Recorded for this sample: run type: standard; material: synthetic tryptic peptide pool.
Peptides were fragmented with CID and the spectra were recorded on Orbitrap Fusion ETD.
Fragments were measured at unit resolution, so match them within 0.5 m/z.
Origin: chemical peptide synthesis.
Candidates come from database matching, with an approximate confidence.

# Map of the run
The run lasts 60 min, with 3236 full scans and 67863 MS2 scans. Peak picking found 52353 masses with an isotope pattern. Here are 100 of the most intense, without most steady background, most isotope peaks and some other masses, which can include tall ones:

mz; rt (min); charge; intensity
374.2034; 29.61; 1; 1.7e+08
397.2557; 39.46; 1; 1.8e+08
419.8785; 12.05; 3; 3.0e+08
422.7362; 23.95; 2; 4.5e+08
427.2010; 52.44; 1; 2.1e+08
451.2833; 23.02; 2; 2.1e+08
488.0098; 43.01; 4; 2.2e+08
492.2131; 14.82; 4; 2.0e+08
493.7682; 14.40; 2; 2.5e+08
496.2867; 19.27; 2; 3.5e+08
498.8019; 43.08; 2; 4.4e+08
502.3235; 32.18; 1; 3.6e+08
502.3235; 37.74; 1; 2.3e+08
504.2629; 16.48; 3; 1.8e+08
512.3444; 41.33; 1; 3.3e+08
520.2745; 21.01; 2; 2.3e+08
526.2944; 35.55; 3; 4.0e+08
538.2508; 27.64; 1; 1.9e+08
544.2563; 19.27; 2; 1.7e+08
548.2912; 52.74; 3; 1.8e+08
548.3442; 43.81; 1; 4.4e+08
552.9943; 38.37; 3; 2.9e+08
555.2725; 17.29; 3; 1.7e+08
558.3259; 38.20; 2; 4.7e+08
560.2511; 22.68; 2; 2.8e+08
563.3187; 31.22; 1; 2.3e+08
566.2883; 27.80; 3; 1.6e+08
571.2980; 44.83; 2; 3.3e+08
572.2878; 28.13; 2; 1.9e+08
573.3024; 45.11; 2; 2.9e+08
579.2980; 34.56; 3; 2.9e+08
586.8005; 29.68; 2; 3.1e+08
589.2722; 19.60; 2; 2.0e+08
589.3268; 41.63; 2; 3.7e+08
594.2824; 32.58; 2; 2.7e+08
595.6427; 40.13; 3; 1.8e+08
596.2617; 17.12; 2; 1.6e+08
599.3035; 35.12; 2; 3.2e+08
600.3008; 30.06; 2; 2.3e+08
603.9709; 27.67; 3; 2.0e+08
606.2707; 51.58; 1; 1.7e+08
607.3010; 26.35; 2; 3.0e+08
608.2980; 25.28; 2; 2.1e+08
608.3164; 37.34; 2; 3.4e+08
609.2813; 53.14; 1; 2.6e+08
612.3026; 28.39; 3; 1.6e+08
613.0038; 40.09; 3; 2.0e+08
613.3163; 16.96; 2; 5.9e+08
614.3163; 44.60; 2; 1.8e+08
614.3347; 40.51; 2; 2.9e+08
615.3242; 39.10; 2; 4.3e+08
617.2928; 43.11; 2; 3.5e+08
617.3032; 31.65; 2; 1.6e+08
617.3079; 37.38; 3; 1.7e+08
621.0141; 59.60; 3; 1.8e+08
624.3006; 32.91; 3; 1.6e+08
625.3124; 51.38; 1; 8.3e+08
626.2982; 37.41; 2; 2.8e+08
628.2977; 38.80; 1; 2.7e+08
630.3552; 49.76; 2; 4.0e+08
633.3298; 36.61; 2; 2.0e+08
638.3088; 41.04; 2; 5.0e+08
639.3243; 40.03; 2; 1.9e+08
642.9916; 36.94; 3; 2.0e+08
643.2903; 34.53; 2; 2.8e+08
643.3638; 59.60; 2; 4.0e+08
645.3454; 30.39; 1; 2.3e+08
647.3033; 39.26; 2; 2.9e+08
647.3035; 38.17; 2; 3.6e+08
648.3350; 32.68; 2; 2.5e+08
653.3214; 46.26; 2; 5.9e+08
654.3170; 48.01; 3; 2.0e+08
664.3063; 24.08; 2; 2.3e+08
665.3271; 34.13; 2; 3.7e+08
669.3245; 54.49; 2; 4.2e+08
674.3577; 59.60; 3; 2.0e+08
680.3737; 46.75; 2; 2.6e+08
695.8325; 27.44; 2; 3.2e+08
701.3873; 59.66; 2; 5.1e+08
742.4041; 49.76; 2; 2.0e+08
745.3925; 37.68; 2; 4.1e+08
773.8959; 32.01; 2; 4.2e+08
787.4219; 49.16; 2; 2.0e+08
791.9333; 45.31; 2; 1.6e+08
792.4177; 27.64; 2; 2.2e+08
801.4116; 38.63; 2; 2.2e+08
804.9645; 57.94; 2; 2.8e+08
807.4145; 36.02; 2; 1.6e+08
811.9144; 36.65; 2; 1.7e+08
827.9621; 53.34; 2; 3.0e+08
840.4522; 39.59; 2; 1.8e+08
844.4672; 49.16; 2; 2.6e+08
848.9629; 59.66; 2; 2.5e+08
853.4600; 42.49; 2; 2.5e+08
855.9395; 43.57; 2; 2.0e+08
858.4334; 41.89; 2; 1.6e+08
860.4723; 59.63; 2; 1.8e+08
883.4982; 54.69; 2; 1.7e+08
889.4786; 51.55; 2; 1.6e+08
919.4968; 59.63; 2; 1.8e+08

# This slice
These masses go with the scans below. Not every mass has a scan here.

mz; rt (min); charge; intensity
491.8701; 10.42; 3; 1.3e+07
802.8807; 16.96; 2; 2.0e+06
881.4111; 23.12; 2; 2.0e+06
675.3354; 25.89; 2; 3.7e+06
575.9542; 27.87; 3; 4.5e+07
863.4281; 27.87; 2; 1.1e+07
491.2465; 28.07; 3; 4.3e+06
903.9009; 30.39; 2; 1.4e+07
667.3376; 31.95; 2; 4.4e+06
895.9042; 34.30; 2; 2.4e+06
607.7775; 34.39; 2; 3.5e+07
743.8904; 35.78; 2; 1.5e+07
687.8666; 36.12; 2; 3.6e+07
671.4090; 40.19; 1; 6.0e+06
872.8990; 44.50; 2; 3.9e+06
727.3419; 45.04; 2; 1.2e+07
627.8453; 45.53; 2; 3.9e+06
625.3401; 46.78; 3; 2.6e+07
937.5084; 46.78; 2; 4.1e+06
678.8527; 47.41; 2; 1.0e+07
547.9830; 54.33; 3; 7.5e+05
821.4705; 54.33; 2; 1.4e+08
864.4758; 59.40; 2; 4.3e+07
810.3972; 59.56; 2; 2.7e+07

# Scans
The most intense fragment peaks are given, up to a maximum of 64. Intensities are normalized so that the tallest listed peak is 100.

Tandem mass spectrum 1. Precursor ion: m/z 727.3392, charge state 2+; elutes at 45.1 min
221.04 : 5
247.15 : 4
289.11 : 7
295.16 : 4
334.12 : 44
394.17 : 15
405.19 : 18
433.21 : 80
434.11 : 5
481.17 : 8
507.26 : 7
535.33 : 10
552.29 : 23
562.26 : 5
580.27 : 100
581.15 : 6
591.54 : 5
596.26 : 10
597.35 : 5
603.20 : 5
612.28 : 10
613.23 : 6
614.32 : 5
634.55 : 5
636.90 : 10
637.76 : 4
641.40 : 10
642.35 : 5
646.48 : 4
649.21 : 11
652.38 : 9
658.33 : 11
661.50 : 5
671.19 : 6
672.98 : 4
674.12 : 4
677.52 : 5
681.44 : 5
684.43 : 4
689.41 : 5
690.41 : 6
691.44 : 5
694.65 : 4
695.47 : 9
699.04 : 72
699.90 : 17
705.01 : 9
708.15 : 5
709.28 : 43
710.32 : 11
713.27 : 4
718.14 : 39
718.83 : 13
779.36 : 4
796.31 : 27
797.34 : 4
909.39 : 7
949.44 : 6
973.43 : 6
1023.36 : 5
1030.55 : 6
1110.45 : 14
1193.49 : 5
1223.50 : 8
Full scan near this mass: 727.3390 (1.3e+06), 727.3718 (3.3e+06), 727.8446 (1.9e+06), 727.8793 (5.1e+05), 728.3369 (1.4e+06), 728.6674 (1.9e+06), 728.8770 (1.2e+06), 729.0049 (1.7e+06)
Fragment assignments: 434.11 = y(3) +DYH, 535.33 = y(4) +T, 649.21 = y(5) +N, 796.31 = y(6) +F, 909.39 = y(7) +I, 1023.36 = y(8) +N, 1110.45 = y(9) +S, 1223.50 = y(10) +I, 612.28 = y(10)^2+, 658.33 = b(6), 779.36 = y(6)-NH3, 641.40 = b(6)-NH3, 718.14 = precursor-H2O^2+, 642.35 = b(6)-NH3 isotope, 797.34 = y(6) isotope
Call: MVISNIFNTDYH
ID confidence: 0.90

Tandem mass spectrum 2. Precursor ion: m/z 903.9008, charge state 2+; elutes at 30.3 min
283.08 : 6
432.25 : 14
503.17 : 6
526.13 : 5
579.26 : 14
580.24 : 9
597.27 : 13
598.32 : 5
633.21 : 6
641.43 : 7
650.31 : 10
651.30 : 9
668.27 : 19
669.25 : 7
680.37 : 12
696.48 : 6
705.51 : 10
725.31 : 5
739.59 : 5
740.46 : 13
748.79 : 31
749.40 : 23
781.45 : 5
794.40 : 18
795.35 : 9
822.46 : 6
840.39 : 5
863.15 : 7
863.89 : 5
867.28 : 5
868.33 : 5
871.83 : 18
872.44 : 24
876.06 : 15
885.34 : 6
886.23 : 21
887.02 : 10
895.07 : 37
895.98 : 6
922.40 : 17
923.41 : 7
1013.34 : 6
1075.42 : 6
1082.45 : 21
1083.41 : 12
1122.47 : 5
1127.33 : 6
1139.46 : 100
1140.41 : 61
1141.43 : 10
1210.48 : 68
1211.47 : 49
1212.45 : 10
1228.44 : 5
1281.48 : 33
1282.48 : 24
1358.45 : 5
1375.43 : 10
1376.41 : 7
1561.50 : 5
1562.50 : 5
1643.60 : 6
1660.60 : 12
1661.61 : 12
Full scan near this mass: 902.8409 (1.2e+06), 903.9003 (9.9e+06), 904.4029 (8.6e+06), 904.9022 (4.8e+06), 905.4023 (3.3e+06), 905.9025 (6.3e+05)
Fragment assignments: 432.25 = y(3) +WVK, 680.37 = y(5) +TM(+15.99), 794.40 = y(6) +N, 922.40 = y(7) +Q, 1082.45 = y(8) +C(+57.02), 1139.46 = y(9) +G, 1210.48 = y(10) +A, 1281.48 = y(11) +A, 641.43 = y(11)^2+, 705.51 = y(12)^2+ +Q, 748.79 = y(13)^2+ +S, 822.46 = y(14)^2+ +F, 526.13 = b(4), 597.27 = b(5) +A, 668.27 = b(6) +A, 725.31 = b(7) +G, 885.34 = b(8) +C(+57.02), 1013.34 = b(9) +Q, 1127.33 = b(10) +N, 1228.44 = b(11) +T, 1375.43 = b(12) +M(+15.99), 1561.50 = b(13) +W, 1660.60 = b(14) +V, 1122.47 = y(9)-NH3, 696.48 = y(12)-H2O^2+, 650.31 = b(6)-H2O, 867.28 = b(8)-H2O, 1358.45 = b(12)-NH3, 1643.60 = b(14)-NH3, 283.08 = a(2), 579.26 = y(4) or b(5)-H2O, 895.07 = precursor-H2O^2+, 598.32 = b(5) isotope, 669.25 = b(6) isotope, 795.35 = y(6) isotope, 923.41 = y(7) isotope, 1083.41 = y(8) isotope, 1140.41 = y(9) isotope, 1211.47 = y(10) isotope, 1282.48 = y(11) isotope, 1376.41 = b(12) isotope, 1562.50 = b(13) isotope, 1661.61 = b(14) isotope
Call: YFSQAAGC(+57.02)QNTM(+15.99)WVK
ID confidence: 0.99

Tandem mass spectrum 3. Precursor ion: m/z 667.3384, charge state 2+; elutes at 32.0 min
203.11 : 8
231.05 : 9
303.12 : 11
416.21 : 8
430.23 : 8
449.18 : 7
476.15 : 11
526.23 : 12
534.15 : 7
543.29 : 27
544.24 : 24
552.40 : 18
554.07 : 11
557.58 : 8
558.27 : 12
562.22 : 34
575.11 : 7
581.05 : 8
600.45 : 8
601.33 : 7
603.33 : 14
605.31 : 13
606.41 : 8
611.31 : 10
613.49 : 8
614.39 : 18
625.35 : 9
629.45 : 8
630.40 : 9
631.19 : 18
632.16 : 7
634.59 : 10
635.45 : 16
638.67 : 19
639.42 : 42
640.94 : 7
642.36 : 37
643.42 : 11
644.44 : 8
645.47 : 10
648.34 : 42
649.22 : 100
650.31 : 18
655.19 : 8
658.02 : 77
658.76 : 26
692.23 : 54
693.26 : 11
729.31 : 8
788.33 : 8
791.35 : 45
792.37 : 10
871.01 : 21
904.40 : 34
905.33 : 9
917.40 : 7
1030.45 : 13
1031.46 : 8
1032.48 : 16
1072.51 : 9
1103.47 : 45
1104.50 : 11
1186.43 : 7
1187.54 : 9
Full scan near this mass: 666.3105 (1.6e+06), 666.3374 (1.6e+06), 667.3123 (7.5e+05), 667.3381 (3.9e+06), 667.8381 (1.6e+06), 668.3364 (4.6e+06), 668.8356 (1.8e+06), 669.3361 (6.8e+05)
Fragment assignments: 476.15 = y(4), 605.31 = y(5) +E, 692.23 = y(6) +S, 791.35 = y(7) +V, 904.40 = y(8) +L, 1032.48 = y(9) +Q, 1103.47 = y(10) +A, 552.40 = y(10)^2+, 231.05 = b(2) +MV, 430.23 = b(4) +AQ, 543.29 = b(5) +L, 642.36 = b(6) +V, 729.31 = b(7) +S, 1072.51 = b(10) +EDV, 1187.54 = b(11) +D, 526.23 = b(5)-NH3, 625.35 = b(6)-NH3, 203.11 = a(2), 658.02 = precursor-H2O^2+, 643.42 = b(6) isotope, 693.26 = y(6) isotope, 792.37 = y(7) isotope, 905.33 = y(8) isotope, 1104.50 = y(10) isotope
Call: MVAQLVSEDVDK
ID confidence: 0.99

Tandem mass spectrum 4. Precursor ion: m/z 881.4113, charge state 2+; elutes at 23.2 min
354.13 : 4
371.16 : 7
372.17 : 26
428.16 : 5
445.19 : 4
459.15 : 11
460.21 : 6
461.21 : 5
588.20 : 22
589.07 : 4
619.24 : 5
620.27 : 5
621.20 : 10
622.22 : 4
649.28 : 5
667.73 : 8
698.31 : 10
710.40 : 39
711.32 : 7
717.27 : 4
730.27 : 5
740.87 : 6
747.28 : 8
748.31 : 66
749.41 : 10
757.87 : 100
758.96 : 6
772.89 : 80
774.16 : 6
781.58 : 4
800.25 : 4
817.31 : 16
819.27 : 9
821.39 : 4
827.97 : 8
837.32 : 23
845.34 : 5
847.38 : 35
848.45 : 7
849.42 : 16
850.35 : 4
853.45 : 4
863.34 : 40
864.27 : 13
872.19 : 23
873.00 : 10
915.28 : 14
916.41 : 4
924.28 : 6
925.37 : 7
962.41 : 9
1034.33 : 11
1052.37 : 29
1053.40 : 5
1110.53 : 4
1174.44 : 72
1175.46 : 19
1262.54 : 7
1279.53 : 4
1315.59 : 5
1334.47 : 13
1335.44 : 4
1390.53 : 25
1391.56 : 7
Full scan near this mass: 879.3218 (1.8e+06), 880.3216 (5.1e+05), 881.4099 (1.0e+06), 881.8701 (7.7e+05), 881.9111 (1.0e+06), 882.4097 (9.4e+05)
Fragment assignments: no assignments
Call: no reliable match

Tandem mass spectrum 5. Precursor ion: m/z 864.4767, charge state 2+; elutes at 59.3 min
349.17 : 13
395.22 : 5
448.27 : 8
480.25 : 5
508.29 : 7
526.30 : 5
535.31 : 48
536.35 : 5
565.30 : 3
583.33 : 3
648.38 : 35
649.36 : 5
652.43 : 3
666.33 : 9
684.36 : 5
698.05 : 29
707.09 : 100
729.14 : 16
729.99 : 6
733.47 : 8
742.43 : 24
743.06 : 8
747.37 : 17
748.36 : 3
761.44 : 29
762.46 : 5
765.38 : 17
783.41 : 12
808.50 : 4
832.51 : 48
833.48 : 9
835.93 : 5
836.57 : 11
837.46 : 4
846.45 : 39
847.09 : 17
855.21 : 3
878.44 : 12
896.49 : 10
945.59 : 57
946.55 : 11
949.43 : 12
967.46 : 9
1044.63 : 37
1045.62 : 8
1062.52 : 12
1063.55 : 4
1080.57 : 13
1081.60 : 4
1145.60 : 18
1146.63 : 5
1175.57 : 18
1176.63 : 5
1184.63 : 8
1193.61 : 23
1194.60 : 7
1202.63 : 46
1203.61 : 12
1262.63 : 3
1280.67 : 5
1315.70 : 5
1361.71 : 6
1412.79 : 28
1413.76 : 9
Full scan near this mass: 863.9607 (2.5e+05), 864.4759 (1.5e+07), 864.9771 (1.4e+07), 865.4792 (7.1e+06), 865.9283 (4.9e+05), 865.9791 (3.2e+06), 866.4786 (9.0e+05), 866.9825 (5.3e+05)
Fragment assignments: 349.17 = y(3) +SDK, 448.27 = y(4) +V, 535.31 = y(5) +S, 648.38 = y(6) +I, 761.44 = y(7) +L, 832.51 = y(8) +A, 945.59 = y(9) +I, 1044.63 = y(10) +V, 1145.60 = y(11) +T, 1202.63 = y(12) +G, 1315.70 = y(13) +L, 1412.79 = y(14) +P, 707.09 = y(14)^2+, 742.43 = y(15)^2+ +A, 526.30 = b(5), 583.33 = b(6) +G, 684.36 = b(7) +T, 783.41 = b(8) +V, 896.49 = b(9) +I, 967.46 = b(10) +A, 1080.57 = b(11) +L, 1193.61 = b(12) +I, 1280.67 = b(13) +S, 1184.63 = y(12)-H2O, 698.05 = y(14)-H2O^2+, 733.47 = y(15)-H2O^2+, 395.22 = b(4)-H2O, 508.29 = b(5)-H2O, 565.30 = b(6)-H2O, 666.33 = b(7)-H2O, 765.38 = b(8)-H2O, 878.44 = b(9)-H2O, 949.43 = b(10)-H2O, 1062.52 = b(11)-H2O, 1175.57 = b(12)-H2O, 1262.63 = b(13)-H2O, 1361.71 = b(14)-H2O, 536.35 = y(5) isotope, 649.36 = y(6) isotope, 762.46 = y(7) isotope, 833.48 = y(8) isotope, 946.55 = y(9) isotope, 1045.62 = y(10) isotope, 1063.55 = b(11)-H2O isotope, 1081.60 = b(11) isotope, 1146.63 = y(11) isotope, 1176.63 = b(12)-H2O isotope, 1194.60 = b(12) isotope, 1203.61 = y(12) isotope, 1413.76 = y(14) isotope
Call: EDAPLGTVIALISVSDK
ID confidence: 0.99

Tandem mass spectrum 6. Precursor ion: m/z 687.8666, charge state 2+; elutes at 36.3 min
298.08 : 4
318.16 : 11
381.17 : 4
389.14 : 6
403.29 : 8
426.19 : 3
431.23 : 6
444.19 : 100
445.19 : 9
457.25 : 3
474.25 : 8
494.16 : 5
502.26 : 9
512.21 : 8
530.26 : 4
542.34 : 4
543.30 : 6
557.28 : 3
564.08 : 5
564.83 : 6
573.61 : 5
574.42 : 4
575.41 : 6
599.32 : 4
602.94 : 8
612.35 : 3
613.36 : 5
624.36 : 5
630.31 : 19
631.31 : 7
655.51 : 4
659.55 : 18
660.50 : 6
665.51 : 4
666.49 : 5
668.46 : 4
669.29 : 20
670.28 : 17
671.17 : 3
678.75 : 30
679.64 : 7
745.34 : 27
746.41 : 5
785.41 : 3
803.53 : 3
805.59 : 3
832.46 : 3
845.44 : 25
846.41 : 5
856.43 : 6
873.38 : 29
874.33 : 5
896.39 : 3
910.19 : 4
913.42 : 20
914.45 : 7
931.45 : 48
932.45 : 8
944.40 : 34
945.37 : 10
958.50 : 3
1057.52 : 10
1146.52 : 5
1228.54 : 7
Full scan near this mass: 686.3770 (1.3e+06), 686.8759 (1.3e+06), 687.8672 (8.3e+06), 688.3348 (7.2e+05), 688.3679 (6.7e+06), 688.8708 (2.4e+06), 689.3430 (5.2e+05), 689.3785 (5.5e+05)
Fragment assignments: 444.19 = y(4), 543.30 = y(5) +V, 873.38 = y(8) +QDS, 944.40 = y(9) +A, 1057.52 = y(10) +L, 602.94 = y(11)^2+ +F, 318.16 = b(3) +LGF, 431.23 = b(4) +L, 502.26 = b(5) +A, 832.46 = b(8) +QDS, 931.45 = b(9) +V, 1228.54 = b(12) +PAE, 426.19 = y(4)-H2O, 856.43 = y(8)-NH3, 913.42 = b(9)-H2O, 403.29 = a(4), 474.25 = a(5), 630.31 = y(6) or b(6), 745.34 = y(7) or b(7), 678.75 = precursor-H2O^2+, 445.19 = y(4) isotope, 874.33 = y(8) isotope, 932.45 = b(9) isotope, 945.37 = y(9) isotope
Call: LGFLAQDSVPAEK
ID confidence: 0.99

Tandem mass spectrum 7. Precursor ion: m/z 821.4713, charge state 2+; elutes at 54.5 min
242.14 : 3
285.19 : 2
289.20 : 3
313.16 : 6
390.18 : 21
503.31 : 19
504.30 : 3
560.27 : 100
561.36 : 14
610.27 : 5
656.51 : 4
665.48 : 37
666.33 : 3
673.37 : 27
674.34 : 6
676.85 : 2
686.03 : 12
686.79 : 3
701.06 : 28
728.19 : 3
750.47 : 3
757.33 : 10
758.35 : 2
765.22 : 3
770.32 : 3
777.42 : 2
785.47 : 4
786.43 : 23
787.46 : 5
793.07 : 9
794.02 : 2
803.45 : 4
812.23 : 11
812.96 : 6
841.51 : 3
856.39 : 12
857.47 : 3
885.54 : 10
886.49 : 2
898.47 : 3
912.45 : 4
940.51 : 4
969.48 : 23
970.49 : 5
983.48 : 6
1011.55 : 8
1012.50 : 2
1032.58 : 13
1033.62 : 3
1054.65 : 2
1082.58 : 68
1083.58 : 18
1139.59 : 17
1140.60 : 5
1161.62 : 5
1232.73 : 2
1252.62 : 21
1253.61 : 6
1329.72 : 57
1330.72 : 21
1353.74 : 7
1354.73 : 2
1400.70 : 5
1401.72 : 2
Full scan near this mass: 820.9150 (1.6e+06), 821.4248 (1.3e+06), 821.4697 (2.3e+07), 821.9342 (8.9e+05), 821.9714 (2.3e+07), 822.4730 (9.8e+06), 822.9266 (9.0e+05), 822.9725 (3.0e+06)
Fragment assignments: 289.20 = y(2) +NR, 390.18 = y(3) +T, 503.31 = y(4) +I, 560.27 = y(5) +G, 673.37 = y(6) +L, 786.43 = y(7) +L, 885.54 = y(8) +V, 1032.58 = y(9) +F, 1161.62 = y(10) +E, 1232.73 = y(11) +A, 1329.72 = y(12) +P, 665.48 = y(12)^2+, 1400.70 = y(13) +A, 701.06 = y(13)^2+, 750.47 = y(14)^2+ +V, 242.14 = b(3) +AAV, 313.16 = b(4) +A, 610.27 = b(7) +PAE, 757.33 = b(8) +F, 856.39 = b(9) +V, 969.48 = b(10) +L, 1082.58 = b(11) +L, 1139.59 = b(12) +G, 1252.62 = b(13) +I, 1353.74 = b(14) +T, 285.19 = a(4), 1054.65 = a(11), 812.23 = precursor-H2O^2+, 504.30 = y(4) isotope, 561.36 = y(5) isotope, 674.34 = y(6) isotope, 758.35 = b(8) isotope, 787.46 = y(7) isotope, 857.47 = b(9) isotope, 886.49 = y(8) isotope, 970.49 = b(10) isotope, 1033.62 = y(9) isotope, 1083.58 = b(11) isotope, 1140.60 = b(12) isotope, 1253.61 = b(13) isotope, 1330.72 = y(12) isotope, 1354.73 = b(14) isotope, 1401.72 = y(13) isotope
Call: AAVAPAEFVLLGITNR
ID confidence: 0.99

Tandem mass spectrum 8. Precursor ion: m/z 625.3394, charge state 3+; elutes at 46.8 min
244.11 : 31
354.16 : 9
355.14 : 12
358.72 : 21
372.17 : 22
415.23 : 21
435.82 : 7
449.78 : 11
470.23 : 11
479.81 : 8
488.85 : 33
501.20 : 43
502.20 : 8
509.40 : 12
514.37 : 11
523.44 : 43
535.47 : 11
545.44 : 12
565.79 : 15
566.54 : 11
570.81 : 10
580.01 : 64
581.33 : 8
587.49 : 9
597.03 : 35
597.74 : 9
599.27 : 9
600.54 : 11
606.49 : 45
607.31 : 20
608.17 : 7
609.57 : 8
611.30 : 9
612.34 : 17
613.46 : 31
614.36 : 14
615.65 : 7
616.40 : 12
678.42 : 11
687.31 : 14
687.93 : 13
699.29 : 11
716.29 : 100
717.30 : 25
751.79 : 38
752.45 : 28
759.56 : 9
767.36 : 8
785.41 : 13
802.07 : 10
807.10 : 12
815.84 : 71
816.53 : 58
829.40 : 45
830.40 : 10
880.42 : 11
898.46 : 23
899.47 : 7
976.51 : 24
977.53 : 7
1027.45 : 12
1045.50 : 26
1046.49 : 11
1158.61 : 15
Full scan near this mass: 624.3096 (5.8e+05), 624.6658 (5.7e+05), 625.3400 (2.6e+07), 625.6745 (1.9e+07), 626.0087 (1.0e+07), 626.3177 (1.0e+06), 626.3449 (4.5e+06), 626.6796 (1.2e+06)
Fragment assignments: 244.11 = y(2) +PK, 372.17 = y(3) +Q, 501.20 = y(4) +E, 716.29 = y(6) +SQ, 358.72 = y(6)^2+, 829.40 = y(7) +I, 415.23 = y(7)^2+, 976.51 = y(8) +F, 488.85 = y(8)^2+, 545.44 = y(9)^2+ +L, 759.56 = y(12)^2+ +LEW, 470.23 = b(4), 599.27 = b(5) +E, 785.41 = b(6) +W, 898.46 = b(7) +L, 449.78 = b(7)^2+, 1045.50 = b(8) +F, 523.44 = b(8)^2+, 1158.61 = b(9) +I, 580.01 = b(9)^2+, 687.31 = b(11)^2+ +SQ, 751.79 = b(12)^2+ +E, 815.84 = b(13)^2+ +Q, 354.16 = y(3)-H2O, 355.14 = y(3)-NH3, 611.30 = y(5)-H2O, 699.29 = y(6)-NH3, 479.81 = y(8)-H2O^2+, 581.33 = b(5)-H2O, 767.36 = b(6)-H2O, 880.42 = b(7)-H2O, 514.37 = b(8)-H2O^2+, 570.81 = b(9)-H2O^2+, 678.42 = b(11)-H2O^2+, 807.10 = b(13)-H2O^2+, 502.20 = y(4) isotope, 717.30 = y(6) isotope, 830.40 = y(7) isotope, 899.47 = b(7) isotope, 977.53 = y(8) isotope, 1046.49 = b(8) isotope
Call: EKVLEWLFISQEQPK
ID confidence: 0.99

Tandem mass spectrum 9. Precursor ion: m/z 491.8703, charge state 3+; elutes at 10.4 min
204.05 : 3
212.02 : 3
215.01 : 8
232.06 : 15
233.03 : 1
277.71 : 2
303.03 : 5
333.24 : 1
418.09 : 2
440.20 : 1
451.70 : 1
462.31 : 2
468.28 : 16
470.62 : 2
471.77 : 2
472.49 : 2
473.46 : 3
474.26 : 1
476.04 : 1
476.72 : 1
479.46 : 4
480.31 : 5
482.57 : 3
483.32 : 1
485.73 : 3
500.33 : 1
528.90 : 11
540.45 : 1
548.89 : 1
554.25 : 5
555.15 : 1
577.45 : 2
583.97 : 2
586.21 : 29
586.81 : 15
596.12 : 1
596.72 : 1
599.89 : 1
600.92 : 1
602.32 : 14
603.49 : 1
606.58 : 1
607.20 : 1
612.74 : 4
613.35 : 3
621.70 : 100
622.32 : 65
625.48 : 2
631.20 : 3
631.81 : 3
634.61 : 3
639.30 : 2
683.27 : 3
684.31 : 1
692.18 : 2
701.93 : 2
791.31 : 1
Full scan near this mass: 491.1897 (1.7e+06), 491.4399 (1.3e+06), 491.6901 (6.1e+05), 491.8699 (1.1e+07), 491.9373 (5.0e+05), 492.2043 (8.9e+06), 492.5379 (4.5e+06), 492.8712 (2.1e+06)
Fragment assignments: 232.06 = y(2) +GR, 586.21 = y(10)^2+, 621.70 = b(10)^2+ or y(5)
Call: (+42.01)-MENGFTMC(+57.02)QTGR
ID confidence: 0.70
Also possible: another sequence or form (0.30)

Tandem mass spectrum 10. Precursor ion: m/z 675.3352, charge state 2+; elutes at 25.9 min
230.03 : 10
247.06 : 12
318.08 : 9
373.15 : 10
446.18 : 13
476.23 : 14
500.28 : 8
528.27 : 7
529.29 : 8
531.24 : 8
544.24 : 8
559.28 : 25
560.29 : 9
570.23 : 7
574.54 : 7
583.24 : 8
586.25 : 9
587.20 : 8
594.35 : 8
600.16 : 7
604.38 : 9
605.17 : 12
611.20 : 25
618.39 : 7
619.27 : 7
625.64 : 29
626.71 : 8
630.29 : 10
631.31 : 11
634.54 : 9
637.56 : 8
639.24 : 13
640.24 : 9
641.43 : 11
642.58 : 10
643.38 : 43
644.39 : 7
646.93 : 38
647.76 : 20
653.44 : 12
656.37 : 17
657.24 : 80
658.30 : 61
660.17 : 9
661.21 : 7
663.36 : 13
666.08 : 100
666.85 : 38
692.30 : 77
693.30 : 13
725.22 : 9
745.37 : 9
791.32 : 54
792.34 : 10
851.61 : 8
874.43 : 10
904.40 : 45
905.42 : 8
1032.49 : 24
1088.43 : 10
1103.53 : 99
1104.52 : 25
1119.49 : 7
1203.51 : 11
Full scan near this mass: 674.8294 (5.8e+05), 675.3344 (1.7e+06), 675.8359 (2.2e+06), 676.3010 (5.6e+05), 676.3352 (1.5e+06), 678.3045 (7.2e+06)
Compared with scan 3, this peptide measures about 15.99 Da heavier. Shared peaks include scan 3's y(4), y(5), y(6), y(7), y(8), y(9) and y(10). Moved by the same mass: scan 3's b(2) to 247.06, b(4) to 446.18, b(5) to 559.28, b(7) to 745.37, b(10) to 1088.43.
Fragment assignments: 476.23 = y(4), 605.17 = y(5) +E, 692.30 = y(6) +S, 791.32 = y(7) +V, 904.40 = y(8) +L, 1032.49 = y(9) +Q, 1103.53 = y(10) +A, 247.06 = b(2) +M(+15.99)V, 318.08 = b(3) +A, 446.18 = b(4) +Q, 559.28 = b(5) +L, 745.37 = b(7) +VS, 874.43 = b(8) +E, 1088.43 = b(10) +DV, 1203.51 = b(11) +D, 531.24 = a(5), 630.29 = a(6), 666.08 = precursor-H2O^2+, 560.29 = b(5) isotope, 693.30 = y(6) isotope, 792.34 = y(7) isotope, 905.42 = y(8) isotope, 1104.52 = y(10) isotope
Call: M(+15.99)VAQLVSEDVDK
ID confidence: 0.99

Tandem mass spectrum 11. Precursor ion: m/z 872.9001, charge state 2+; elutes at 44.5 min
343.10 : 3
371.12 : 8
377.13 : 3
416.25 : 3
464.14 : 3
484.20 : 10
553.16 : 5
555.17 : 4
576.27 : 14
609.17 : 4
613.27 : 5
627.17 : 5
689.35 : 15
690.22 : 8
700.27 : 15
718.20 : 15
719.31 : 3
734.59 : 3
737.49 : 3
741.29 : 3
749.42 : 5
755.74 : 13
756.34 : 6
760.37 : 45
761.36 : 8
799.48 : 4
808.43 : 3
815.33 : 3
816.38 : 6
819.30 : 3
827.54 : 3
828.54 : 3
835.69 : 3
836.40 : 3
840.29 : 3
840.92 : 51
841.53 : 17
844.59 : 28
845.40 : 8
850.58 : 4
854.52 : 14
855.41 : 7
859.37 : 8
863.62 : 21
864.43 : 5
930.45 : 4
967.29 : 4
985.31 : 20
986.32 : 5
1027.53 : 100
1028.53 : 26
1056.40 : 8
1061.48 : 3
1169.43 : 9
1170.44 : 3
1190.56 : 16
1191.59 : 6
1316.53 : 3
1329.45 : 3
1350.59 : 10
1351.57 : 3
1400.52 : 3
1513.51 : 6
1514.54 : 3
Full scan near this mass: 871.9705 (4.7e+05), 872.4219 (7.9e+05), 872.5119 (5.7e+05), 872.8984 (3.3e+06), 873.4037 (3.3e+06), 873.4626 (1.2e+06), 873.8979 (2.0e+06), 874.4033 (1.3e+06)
Fragment assignments: 416.25 = y(4), 576.27 = y(5) +C(+57.02), 689.35 = y(6) +L, 760.37 = y(7) +A, 859.37 = y(8) +V, 930.45 = y(9) +A, 1027.53 = y(10) +P, 1190.56 = y(11) +Y, 1350.59 = y(12) +C(+57.02), 755.74 = y(13)^2+ +C(+57.02), 799.48 = y(14)^2+ +S, 555.17 = b(4), 718.20 = b(5) +Y, 815.33 = b(6) +P, 985.31 = b(8) +AV, 1056.40 = b(9) +A, 1169.43 = b(10) +L, 1329.45 = b(11) +C(+57.02), 1400.52 = b(12) +A, 1513.51 = b(13) +L, 377.13 = b(3)-H2O, 700.27 = b(5)-H2O, 967.29 = b(8)-H2O, 863.62 = precursor-H2O^2+, 719.31 = b(5) isotope, 761.36 = y(7) isotope, 986.32 = b(8) isotope, 1028.53 = y(10) isotope, 1170.44 = b(10) isotope, 1191.59 = y(11) isotope, 1351.57 = y(12) isotope, 1514.54 = b(13) isotope
Call: FSC(+57.02)C(+57.02)YPAVALC(+57.02)ALGR
ID confidence: 0.99

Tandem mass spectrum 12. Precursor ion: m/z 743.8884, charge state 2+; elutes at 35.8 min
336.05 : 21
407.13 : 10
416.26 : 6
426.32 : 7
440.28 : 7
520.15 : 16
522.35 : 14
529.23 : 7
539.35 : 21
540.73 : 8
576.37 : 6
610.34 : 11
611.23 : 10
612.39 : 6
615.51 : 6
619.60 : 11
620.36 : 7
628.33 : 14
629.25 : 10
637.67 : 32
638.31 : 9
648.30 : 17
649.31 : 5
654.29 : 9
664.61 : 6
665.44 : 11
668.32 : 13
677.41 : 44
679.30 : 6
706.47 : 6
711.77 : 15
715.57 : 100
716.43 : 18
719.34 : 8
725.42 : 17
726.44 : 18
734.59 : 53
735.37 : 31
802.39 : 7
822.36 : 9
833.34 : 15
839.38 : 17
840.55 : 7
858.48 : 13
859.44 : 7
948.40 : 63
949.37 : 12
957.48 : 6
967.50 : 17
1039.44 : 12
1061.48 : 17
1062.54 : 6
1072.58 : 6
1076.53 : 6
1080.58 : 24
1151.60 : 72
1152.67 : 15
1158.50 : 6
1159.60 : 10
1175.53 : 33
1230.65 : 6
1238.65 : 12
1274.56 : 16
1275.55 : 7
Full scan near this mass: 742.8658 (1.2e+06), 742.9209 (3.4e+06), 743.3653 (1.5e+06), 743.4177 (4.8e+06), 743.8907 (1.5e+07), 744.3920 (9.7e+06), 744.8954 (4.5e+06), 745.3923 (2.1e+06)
Fragment assignments: 336.05 = y(3) +SDD, 407.13 = y(4) +A, 520.15 = y(5) +L, 648.30 = y(6) +K, 719.34 = y(7) +A, 833.34 = y(8) +N, 948.40 = y(9) +D, 1061.48 = y(10) +I, 1175.53 = y(11) +N, 1274.56 = y(12) +V, 637.67 = y(12)^2+, 426.32 = b(4), 539.35 = b(5) +I, 654.29 = b(6) +D, 839.38 = b(8) +NA, 967.50 = b(9) +K, 1080.58 = b(10) +L, 540.73 = b(10)^2+, 1151.60 = b(11) +A, 576.37 = b(11)^2+, 1238.65 = b(12) +S, 677.41 = b(13)^2+ +D, 1158.50 = y(11)-NH3, 822.36 = b(8)-NH3, 522.35 = b(5)-NH3 or y(10)-H2O^2+, 734.59 = precursor-H2O^2+, 649.31 = y(6) isotope, 840.55 = b(8) isotope, 949.37 = y(9) isotope, 1152.67 = b(11) isotope, 1275.55 = y(12) isotope
Call: LVVNIDNAKLASDD
ID confidence: 0.99

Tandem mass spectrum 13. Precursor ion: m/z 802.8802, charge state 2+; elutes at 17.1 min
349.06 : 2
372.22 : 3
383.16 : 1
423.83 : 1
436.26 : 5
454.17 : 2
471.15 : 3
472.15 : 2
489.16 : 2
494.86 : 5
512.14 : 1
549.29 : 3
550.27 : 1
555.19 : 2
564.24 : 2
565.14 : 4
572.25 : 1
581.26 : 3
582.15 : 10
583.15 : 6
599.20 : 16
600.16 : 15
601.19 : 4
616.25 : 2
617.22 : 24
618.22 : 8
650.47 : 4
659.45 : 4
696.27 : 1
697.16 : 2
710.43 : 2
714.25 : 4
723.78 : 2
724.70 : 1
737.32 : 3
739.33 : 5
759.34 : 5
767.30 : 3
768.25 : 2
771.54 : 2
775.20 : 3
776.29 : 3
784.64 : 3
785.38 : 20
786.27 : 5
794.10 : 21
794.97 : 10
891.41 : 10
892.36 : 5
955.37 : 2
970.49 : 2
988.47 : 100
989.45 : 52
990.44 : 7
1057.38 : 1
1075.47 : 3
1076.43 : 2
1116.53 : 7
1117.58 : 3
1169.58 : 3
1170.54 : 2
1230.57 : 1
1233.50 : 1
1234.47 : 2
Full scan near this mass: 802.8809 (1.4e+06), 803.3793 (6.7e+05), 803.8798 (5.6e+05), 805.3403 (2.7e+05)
Fragment assignments: 891.41 = y(9), 988.47 = y(10) +P, 494.86 = y(10)^2+, 1116.53 = y(11) +Q, 659.45 = y(13)^2+ +SN, 767.30 = y(15)^2+ +SE, 617.22 = b(6), 714.25 = b(7) +P, 955.37 = b(10) +SPG, 970.49 = y(10)-H2O, 471.15 = b(5)-H2O, 599.20 = b(6)-H2O, 794.10 = precursor-H2O^2+, 618.22 = b(6) isotope, 892.36 = y(9) isotope, 989.45 = y(10) isotope, 1117.58 = y(11) isotope
Call: ASESNQPSPGSTLSSR
ID confidence: 0.98

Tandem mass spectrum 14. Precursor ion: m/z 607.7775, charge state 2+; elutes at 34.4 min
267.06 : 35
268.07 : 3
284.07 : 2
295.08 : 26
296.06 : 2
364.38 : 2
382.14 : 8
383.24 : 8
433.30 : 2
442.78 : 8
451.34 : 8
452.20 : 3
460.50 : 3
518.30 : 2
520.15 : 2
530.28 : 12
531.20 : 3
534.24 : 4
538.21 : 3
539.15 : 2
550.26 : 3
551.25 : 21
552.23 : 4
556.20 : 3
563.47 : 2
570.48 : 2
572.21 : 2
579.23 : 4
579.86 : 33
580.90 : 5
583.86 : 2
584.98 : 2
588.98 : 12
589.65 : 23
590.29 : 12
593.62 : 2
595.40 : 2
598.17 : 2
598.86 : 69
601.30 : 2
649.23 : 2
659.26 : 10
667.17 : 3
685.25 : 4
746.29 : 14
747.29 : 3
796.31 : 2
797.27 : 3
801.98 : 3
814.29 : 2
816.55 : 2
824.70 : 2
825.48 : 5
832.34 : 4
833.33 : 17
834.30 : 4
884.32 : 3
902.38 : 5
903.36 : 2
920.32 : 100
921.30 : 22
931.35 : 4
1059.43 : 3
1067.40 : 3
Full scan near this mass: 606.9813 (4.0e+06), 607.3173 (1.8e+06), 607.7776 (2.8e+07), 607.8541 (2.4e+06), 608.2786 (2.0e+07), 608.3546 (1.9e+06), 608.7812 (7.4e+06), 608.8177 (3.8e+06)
Fragment assignments: 284.07 = y(2) +QH, 383.24 = y(3) +V, 530.28 = y(4) +F, 659.26 = y(5) +E, 746.29 = y(6) +S, 833.33 = y(7) +S, 920.32 = y(8) +S, 1067.40 = y(9) +F, 534.24 = y(9)^2+, 295.08 = b(2) +FF, 382.14 = b(3) +S, 556.20 = b(5) +SS, 685.25 = b(6) +E, 832.34 = b(7) +F, 931.35 = b(8) +V, 1059.43 = b(9) +Q, 902.38 = y(8)-H2O, 538.21 = b(5)-H2O, 667.17 = b(6)-H2O, 814.29 = b(7)-H2O, 267.06 = a(2), 598.86 = precursor-H2O^2+, 531.20 = y(4) isotope, 747.29 = y(6) isotope, 834.30 = y(7) isotope, 921.30 = y(8) isotope
Call: FFSSSEFVQH
ID confidence: 0.99

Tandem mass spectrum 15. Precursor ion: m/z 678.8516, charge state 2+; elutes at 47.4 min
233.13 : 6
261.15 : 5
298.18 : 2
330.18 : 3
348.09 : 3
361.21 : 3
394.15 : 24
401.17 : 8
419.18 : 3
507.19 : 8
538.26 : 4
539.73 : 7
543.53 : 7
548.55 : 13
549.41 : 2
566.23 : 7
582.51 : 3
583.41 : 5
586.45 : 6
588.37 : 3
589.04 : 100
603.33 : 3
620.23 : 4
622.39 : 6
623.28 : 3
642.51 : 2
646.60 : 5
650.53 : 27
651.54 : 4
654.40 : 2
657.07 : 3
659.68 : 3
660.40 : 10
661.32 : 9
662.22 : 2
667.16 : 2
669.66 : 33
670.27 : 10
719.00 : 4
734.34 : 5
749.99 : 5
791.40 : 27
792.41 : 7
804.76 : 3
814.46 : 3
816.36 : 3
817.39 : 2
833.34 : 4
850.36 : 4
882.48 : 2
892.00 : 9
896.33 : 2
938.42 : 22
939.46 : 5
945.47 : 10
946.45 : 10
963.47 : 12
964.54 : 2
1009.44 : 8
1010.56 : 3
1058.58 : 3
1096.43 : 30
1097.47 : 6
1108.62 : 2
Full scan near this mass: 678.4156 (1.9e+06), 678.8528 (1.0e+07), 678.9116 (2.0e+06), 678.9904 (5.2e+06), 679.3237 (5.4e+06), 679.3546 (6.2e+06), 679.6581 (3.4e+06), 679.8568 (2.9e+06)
Fragment assignments: 394.15 = y(3) +SC(+57.02)K, 507.19 = y(4) +L, 620.23 = y(5) +I, 734.34 = y(6) +N, 791.40 = y(7) +G, 938.42 = y(8) +F, 1009.44 = y(9) +A, 1096.43 = y(10) +S, 261.15 = b(2) +IF, 348.09 = b(3) +S, 419.18 = b(4) +A, 566.23 = b(5) +F, 623.28 = b(6) +G, 850.36 = b(8) +NI, 963.47 = b(9) +L, 603.33 = y(5)-NH3, 330.18 = b(3)-H2O, 401.17 = b(4)-H2O, 833.34 = b(8)-NH3, 945.47 = b(9)-H2O, 233.13 = a(2), 538.26 = a(5), 669.66 = precursor-H2O^2+, 792.41 = y(7) isotope, 939.46 = y(8) isotope, 964.54 = b(9) isotope, 1010.56 = y(9) isotope, 1097.47 = y(10) isotope
Call: IFSAFGNILSC(+57.02)K
ID confidence: 0.50
Also possible: LFSAFGNILSC(+57.02)K (0.50)
Leucine and isoleucine cannot be told apart here.

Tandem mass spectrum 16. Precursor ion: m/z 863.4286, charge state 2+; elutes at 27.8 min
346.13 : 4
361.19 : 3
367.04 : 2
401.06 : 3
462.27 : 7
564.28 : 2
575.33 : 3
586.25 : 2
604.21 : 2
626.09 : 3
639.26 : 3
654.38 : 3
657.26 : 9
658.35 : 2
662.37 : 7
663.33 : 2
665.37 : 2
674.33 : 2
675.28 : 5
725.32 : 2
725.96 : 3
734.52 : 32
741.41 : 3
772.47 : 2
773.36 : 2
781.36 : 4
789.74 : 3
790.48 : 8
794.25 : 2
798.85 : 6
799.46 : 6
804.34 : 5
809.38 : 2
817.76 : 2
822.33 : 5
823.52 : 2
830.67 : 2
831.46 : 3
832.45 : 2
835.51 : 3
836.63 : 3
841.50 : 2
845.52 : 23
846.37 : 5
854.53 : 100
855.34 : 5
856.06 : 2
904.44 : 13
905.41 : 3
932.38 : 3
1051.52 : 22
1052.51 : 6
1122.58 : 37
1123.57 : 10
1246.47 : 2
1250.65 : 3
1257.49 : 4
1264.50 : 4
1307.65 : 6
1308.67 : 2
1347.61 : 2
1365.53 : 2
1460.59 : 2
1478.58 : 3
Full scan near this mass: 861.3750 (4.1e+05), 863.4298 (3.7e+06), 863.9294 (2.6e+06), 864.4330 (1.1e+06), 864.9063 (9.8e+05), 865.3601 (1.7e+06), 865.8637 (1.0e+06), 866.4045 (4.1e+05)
Fragment assignments: 361.19 = y(3) +LTK, 462.27 = y(4) +T, 575.33 = y(5) +L, 662.37 = y(6) +S, 790.48 = y(7) +Q, 904.44 = y(8) +N, 1051.52 = y(9) +F, 1122.58 = y(10) +A, 1250.65 = y(11) +K, 1307.65 = y(12) +G, 654.38 = y(12)^2+, 734.52 = y(13)^2+ +C(+57.02), 798.85 = y(14)^2+ +E, 604.21 = b(5), 675.28 = b(6) +A, 822.33 = b(7) +F, 1264.50 = b(11), 1365.53 = b(12) +T, 1478.58 = b(13) +L, 772.47 = y(7)-H2O, 401.06 = b(3)-H2O, 586.25 = b(5)-H2O, 657.26 = b(6)-H2O, 804.34 = b(7)-H2O, 1246.47 = b(11)-H2O, 1347.61 = b(12)-H2O, 854.53 = precursor-H2O^2+, 663.33 = y(6) isotope, 823.52 = b(7) isotope, 905.41 = y(8) isotope, 1052.51 = y(9) isotope, 1123.57 = y(10) isotope, 1308.67 = y(12) isotope
Call: EEC(+57.02)GKAFNQSLTLTK
ID confidence: 0.99

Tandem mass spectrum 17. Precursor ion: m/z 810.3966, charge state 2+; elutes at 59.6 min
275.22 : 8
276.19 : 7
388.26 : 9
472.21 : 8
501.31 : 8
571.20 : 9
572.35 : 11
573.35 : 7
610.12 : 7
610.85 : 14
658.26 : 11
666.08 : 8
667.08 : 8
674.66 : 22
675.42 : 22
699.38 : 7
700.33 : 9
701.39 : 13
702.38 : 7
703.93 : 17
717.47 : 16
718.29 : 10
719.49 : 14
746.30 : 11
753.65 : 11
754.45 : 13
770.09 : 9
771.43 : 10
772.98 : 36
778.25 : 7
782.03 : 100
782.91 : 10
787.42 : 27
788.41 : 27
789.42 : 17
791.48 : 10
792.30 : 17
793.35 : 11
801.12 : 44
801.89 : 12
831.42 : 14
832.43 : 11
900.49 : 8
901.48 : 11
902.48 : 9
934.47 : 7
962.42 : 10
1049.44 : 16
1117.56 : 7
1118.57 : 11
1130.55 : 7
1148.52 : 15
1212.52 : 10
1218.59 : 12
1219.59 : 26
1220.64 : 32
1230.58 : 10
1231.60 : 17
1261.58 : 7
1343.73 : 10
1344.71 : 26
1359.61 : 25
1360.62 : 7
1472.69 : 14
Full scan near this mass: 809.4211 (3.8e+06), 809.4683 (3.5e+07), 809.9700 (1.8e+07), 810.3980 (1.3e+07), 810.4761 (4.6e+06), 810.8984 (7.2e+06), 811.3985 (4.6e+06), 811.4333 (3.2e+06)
Fragment assignments: 658.26 = y(6), 771.43 = y(7) +I, 1049.44 = y(9) +DY, 1148.52 = y(10) +V, 1261.58 = y(11) +I, 472.21 = b(4), 571.20 = b(5) +V, 962.42 = b(8) +DYI, 1212.52 = b(10) +HI, 1359.61 = b(11) +F, 772.98 = b(13)^2+ +GQ, 1130.55 = y(10)-H2O, 831.42 = b(7)-H2O, 801.12 = precursor-H2O^2+, 1360.62 = b(11) isotope
Call: DGWIVDYIHIFGQG
ID confidence: 0.99

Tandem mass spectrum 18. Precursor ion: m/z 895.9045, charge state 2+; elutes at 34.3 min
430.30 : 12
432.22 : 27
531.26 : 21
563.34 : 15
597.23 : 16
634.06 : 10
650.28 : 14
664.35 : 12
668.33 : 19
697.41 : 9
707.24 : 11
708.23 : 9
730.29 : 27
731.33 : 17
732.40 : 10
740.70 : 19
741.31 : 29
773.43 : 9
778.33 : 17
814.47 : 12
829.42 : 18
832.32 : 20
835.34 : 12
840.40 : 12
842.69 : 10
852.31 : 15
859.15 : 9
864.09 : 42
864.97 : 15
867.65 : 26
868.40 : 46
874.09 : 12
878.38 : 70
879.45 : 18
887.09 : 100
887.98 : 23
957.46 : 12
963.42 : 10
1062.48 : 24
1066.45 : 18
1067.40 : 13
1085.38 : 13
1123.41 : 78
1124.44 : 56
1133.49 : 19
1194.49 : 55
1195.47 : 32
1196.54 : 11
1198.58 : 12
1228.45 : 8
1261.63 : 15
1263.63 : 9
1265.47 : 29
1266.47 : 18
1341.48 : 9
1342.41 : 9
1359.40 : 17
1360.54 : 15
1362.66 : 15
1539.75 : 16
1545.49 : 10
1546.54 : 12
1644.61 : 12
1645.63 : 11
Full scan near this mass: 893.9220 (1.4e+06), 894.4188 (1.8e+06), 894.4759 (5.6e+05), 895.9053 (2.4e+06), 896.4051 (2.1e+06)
Compared with scan 2, this peptide measures about 15.99 Da lighter. Recurring here: scan 2's b(5), b(6), b(11) and y(3). Shifted by that mass: that scan's b(12) to 1359.40, b(13) to 1545.49, b(14) to 1644.61, y(5) to 664.35, y(6) to 778.33.
Fragment assignments: 432.22 = y(3) +WVK, 563.34 = y(4) +M, 664.35 = y(5) +T, 778.33 = y(6) +N, 1066.45 = y(8) +C(+57.02)Q, 1123.41 = y(9) +G, 1194.49 = y(10) +A, 1265.47 = y(11) +A, 697.41 = y(12)^2+ +Q, 814.47 = y(14)^2+ +FS, 597.23 = b(5), 668.33 = b(6) +A, 1228.45 = b(11), 1359.40 = b(12) +M, 1545.49 = b(13) +W, 1644.61 = b(14) +V, 650.28 = b(6)-H2O, 707.24 = b(7)-H2O, 1341.48 = b(12)-H2O, 1342.41 = b(12)-NH3, 887.09 = precursor-H2O^2+, 1067.40 = y(8) isotope, 1124.44 = y(9) isotope, 1195.47 = y(10) isotope, 1266.47 = y(11) isotope, 1360.54 = b(12) isotope, 1645.63 = b(14) isotope
Call: YFSQAAGC(+57.02)QNTMWVK
ID confidence: 0.99

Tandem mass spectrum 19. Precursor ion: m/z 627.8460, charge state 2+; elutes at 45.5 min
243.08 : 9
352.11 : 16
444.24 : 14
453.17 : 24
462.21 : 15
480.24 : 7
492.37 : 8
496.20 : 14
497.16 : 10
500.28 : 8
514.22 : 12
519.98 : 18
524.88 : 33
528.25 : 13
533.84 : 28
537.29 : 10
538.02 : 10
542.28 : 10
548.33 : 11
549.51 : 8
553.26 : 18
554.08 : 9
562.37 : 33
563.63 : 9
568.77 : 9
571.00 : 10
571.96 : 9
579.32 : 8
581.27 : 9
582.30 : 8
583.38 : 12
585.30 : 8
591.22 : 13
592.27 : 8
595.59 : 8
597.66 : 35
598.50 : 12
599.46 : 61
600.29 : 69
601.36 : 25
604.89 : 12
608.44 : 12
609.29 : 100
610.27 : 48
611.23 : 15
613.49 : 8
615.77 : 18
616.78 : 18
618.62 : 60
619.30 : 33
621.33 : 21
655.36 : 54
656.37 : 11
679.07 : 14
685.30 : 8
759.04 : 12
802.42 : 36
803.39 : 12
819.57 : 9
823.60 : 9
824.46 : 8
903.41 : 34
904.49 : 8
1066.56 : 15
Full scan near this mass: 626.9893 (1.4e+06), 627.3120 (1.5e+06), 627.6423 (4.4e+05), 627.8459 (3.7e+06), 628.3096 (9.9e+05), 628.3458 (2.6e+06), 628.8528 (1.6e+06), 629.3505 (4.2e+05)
Fragment assignments: 352.11 = y(3) +YGL, 453.17 = y(4) +T, 600.29 = y(5) +F, 599.46 = y(10)^2+, 542.28 = b(5), 655.36 = b(6) +I, 802.42 = b(7) +F, 903.41 = b(8) +T, 1066.56 = b(9) +Y, 562.37 = b(10)^2+ +G, 618.62 = precursor-H2O^2+, 601.36 = y(5) isotope, 656.37 = b(6) isotope, 803.39 = b(7) isotope, 904.49 = b(8) isotope
Call: GQSRLIFTYGL
ID confidence: 0.99

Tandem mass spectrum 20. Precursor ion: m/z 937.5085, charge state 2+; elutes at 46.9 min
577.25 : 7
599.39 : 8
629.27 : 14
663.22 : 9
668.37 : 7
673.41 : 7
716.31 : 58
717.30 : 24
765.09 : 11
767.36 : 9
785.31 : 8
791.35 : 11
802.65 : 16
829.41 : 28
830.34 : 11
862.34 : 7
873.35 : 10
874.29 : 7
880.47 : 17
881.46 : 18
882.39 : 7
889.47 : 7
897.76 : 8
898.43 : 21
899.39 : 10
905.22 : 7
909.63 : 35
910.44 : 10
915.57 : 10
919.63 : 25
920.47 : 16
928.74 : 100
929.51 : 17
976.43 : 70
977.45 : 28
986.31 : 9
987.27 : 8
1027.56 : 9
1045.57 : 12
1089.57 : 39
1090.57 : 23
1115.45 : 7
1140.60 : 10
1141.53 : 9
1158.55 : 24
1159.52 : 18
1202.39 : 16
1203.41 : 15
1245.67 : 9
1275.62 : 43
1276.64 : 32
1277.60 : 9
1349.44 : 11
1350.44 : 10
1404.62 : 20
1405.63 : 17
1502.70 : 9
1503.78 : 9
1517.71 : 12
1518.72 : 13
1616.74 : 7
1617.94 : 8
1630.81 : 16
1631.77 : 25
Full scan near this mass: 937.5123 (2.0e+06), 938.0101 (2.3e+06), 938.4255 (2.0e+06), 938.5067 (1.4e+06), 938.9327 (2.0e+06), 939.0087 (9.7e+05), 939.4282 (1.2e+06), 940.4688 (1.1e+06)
The same neutral mass as scan 8, at another charge and at about the same time. Shared peaks include that scan's b(5), b(6), b(7), b(8), b(9), y(6), y(7) and y(8).
Fragment assignments: 629.27 = y(5), 716.31 = y(6) +S, 829.41 = y(7) +I, 976.43 = y(8) +F, 1089.57 = y(9) +L, 1275.62 = y(10) +W, 1404.62 = y(11) +E, 1517.71 = y(12) +L, 1616.74 = y(13) +V, 599.39 = b(5), 785.31 = b(6) +W, 898.43 = b(7) +L, 1045.57 = b(8) +F, 1158.55 = b(9) +I, 1245.67 = b(10) +S, 1502.70 = b(12) +QE, 1630.81 = b(13) +Q, 767.36 = b(6)-H2O, 880.47 = b(7)-H2O, 881.46 = b(7)-NH3, 1027.56 = b(8)-H2O, 1140.60 = b(9)-H2O, 928.74 = precursor-H2O^2+, 717.30 = y(6) isotope, 830.34 = y(7) isotope, 882.39 = b(7)-NH3 isotope, 899.39 = b(7) isotope, 977.45 = y(8) isotope, 1090.57 = y(9) isotope, 1159.52 = b(9) isotope, 1276.64 = y(10) isotope, 1405.63 = y(11) isotope, 1503.78 = b(12) isotope, 1518.72 = y(12) isotope
Call: EKVLEWLFISQEQPK
ID confidence: 0.99

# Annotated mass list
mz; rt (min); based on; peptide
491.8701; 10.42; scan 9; (+42.01)-MENGFTMC(+57.02)QTGR (uncertain)
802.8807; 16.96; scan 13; ASESNQPSPGSTLSSR
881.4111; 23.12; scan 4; unassigned
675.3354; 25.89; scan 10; M(+15.99)VAQLVSEDVDK
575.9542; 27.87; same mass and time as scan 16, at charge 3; EEC(+57.02)GKAFNQSLTLTK
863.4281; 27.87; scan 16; EEC(+57.02)GKAFNQSLTLTK
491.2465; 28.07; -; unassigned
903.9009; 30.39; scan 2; YFSQAAGC(+57.02)QNTM(+15.99)WVK
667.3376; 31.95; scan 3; MVAQLVSEDVDK
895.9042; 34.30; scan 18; YFSQAAGC(+57.02)QNTMWVK
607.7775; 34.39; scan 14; FFSSSEFVQH
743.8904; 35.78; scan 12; LVVNIDNAKLASDD
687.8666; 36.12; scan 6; LGFLAQDSVPAEK
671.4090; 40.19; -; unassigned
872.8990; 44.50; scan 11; FSC(+57.02)C(+57.02)YPAVALC(+57.02)ALGR
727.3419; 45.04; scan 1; MVISNIFNTDYH
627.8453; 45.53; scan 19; GQSRLIFTYGL
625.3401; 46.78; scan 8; EKVLEWLFISQEQPK
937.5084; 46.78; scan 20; EKVLEWLFISQEQPK
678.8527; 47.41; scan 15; IFSAFGNILSC(+57.02)K (I or L uncertain)
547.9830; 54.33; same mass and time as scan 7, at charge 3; AAVAPAEFVLLGITNR
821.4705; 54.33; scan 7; AAVAPAEFVLLGITNR
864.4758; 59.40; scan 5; EDAPLGTVIALISVSDK
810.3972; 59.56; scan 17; DGWIVDYIHIFGQG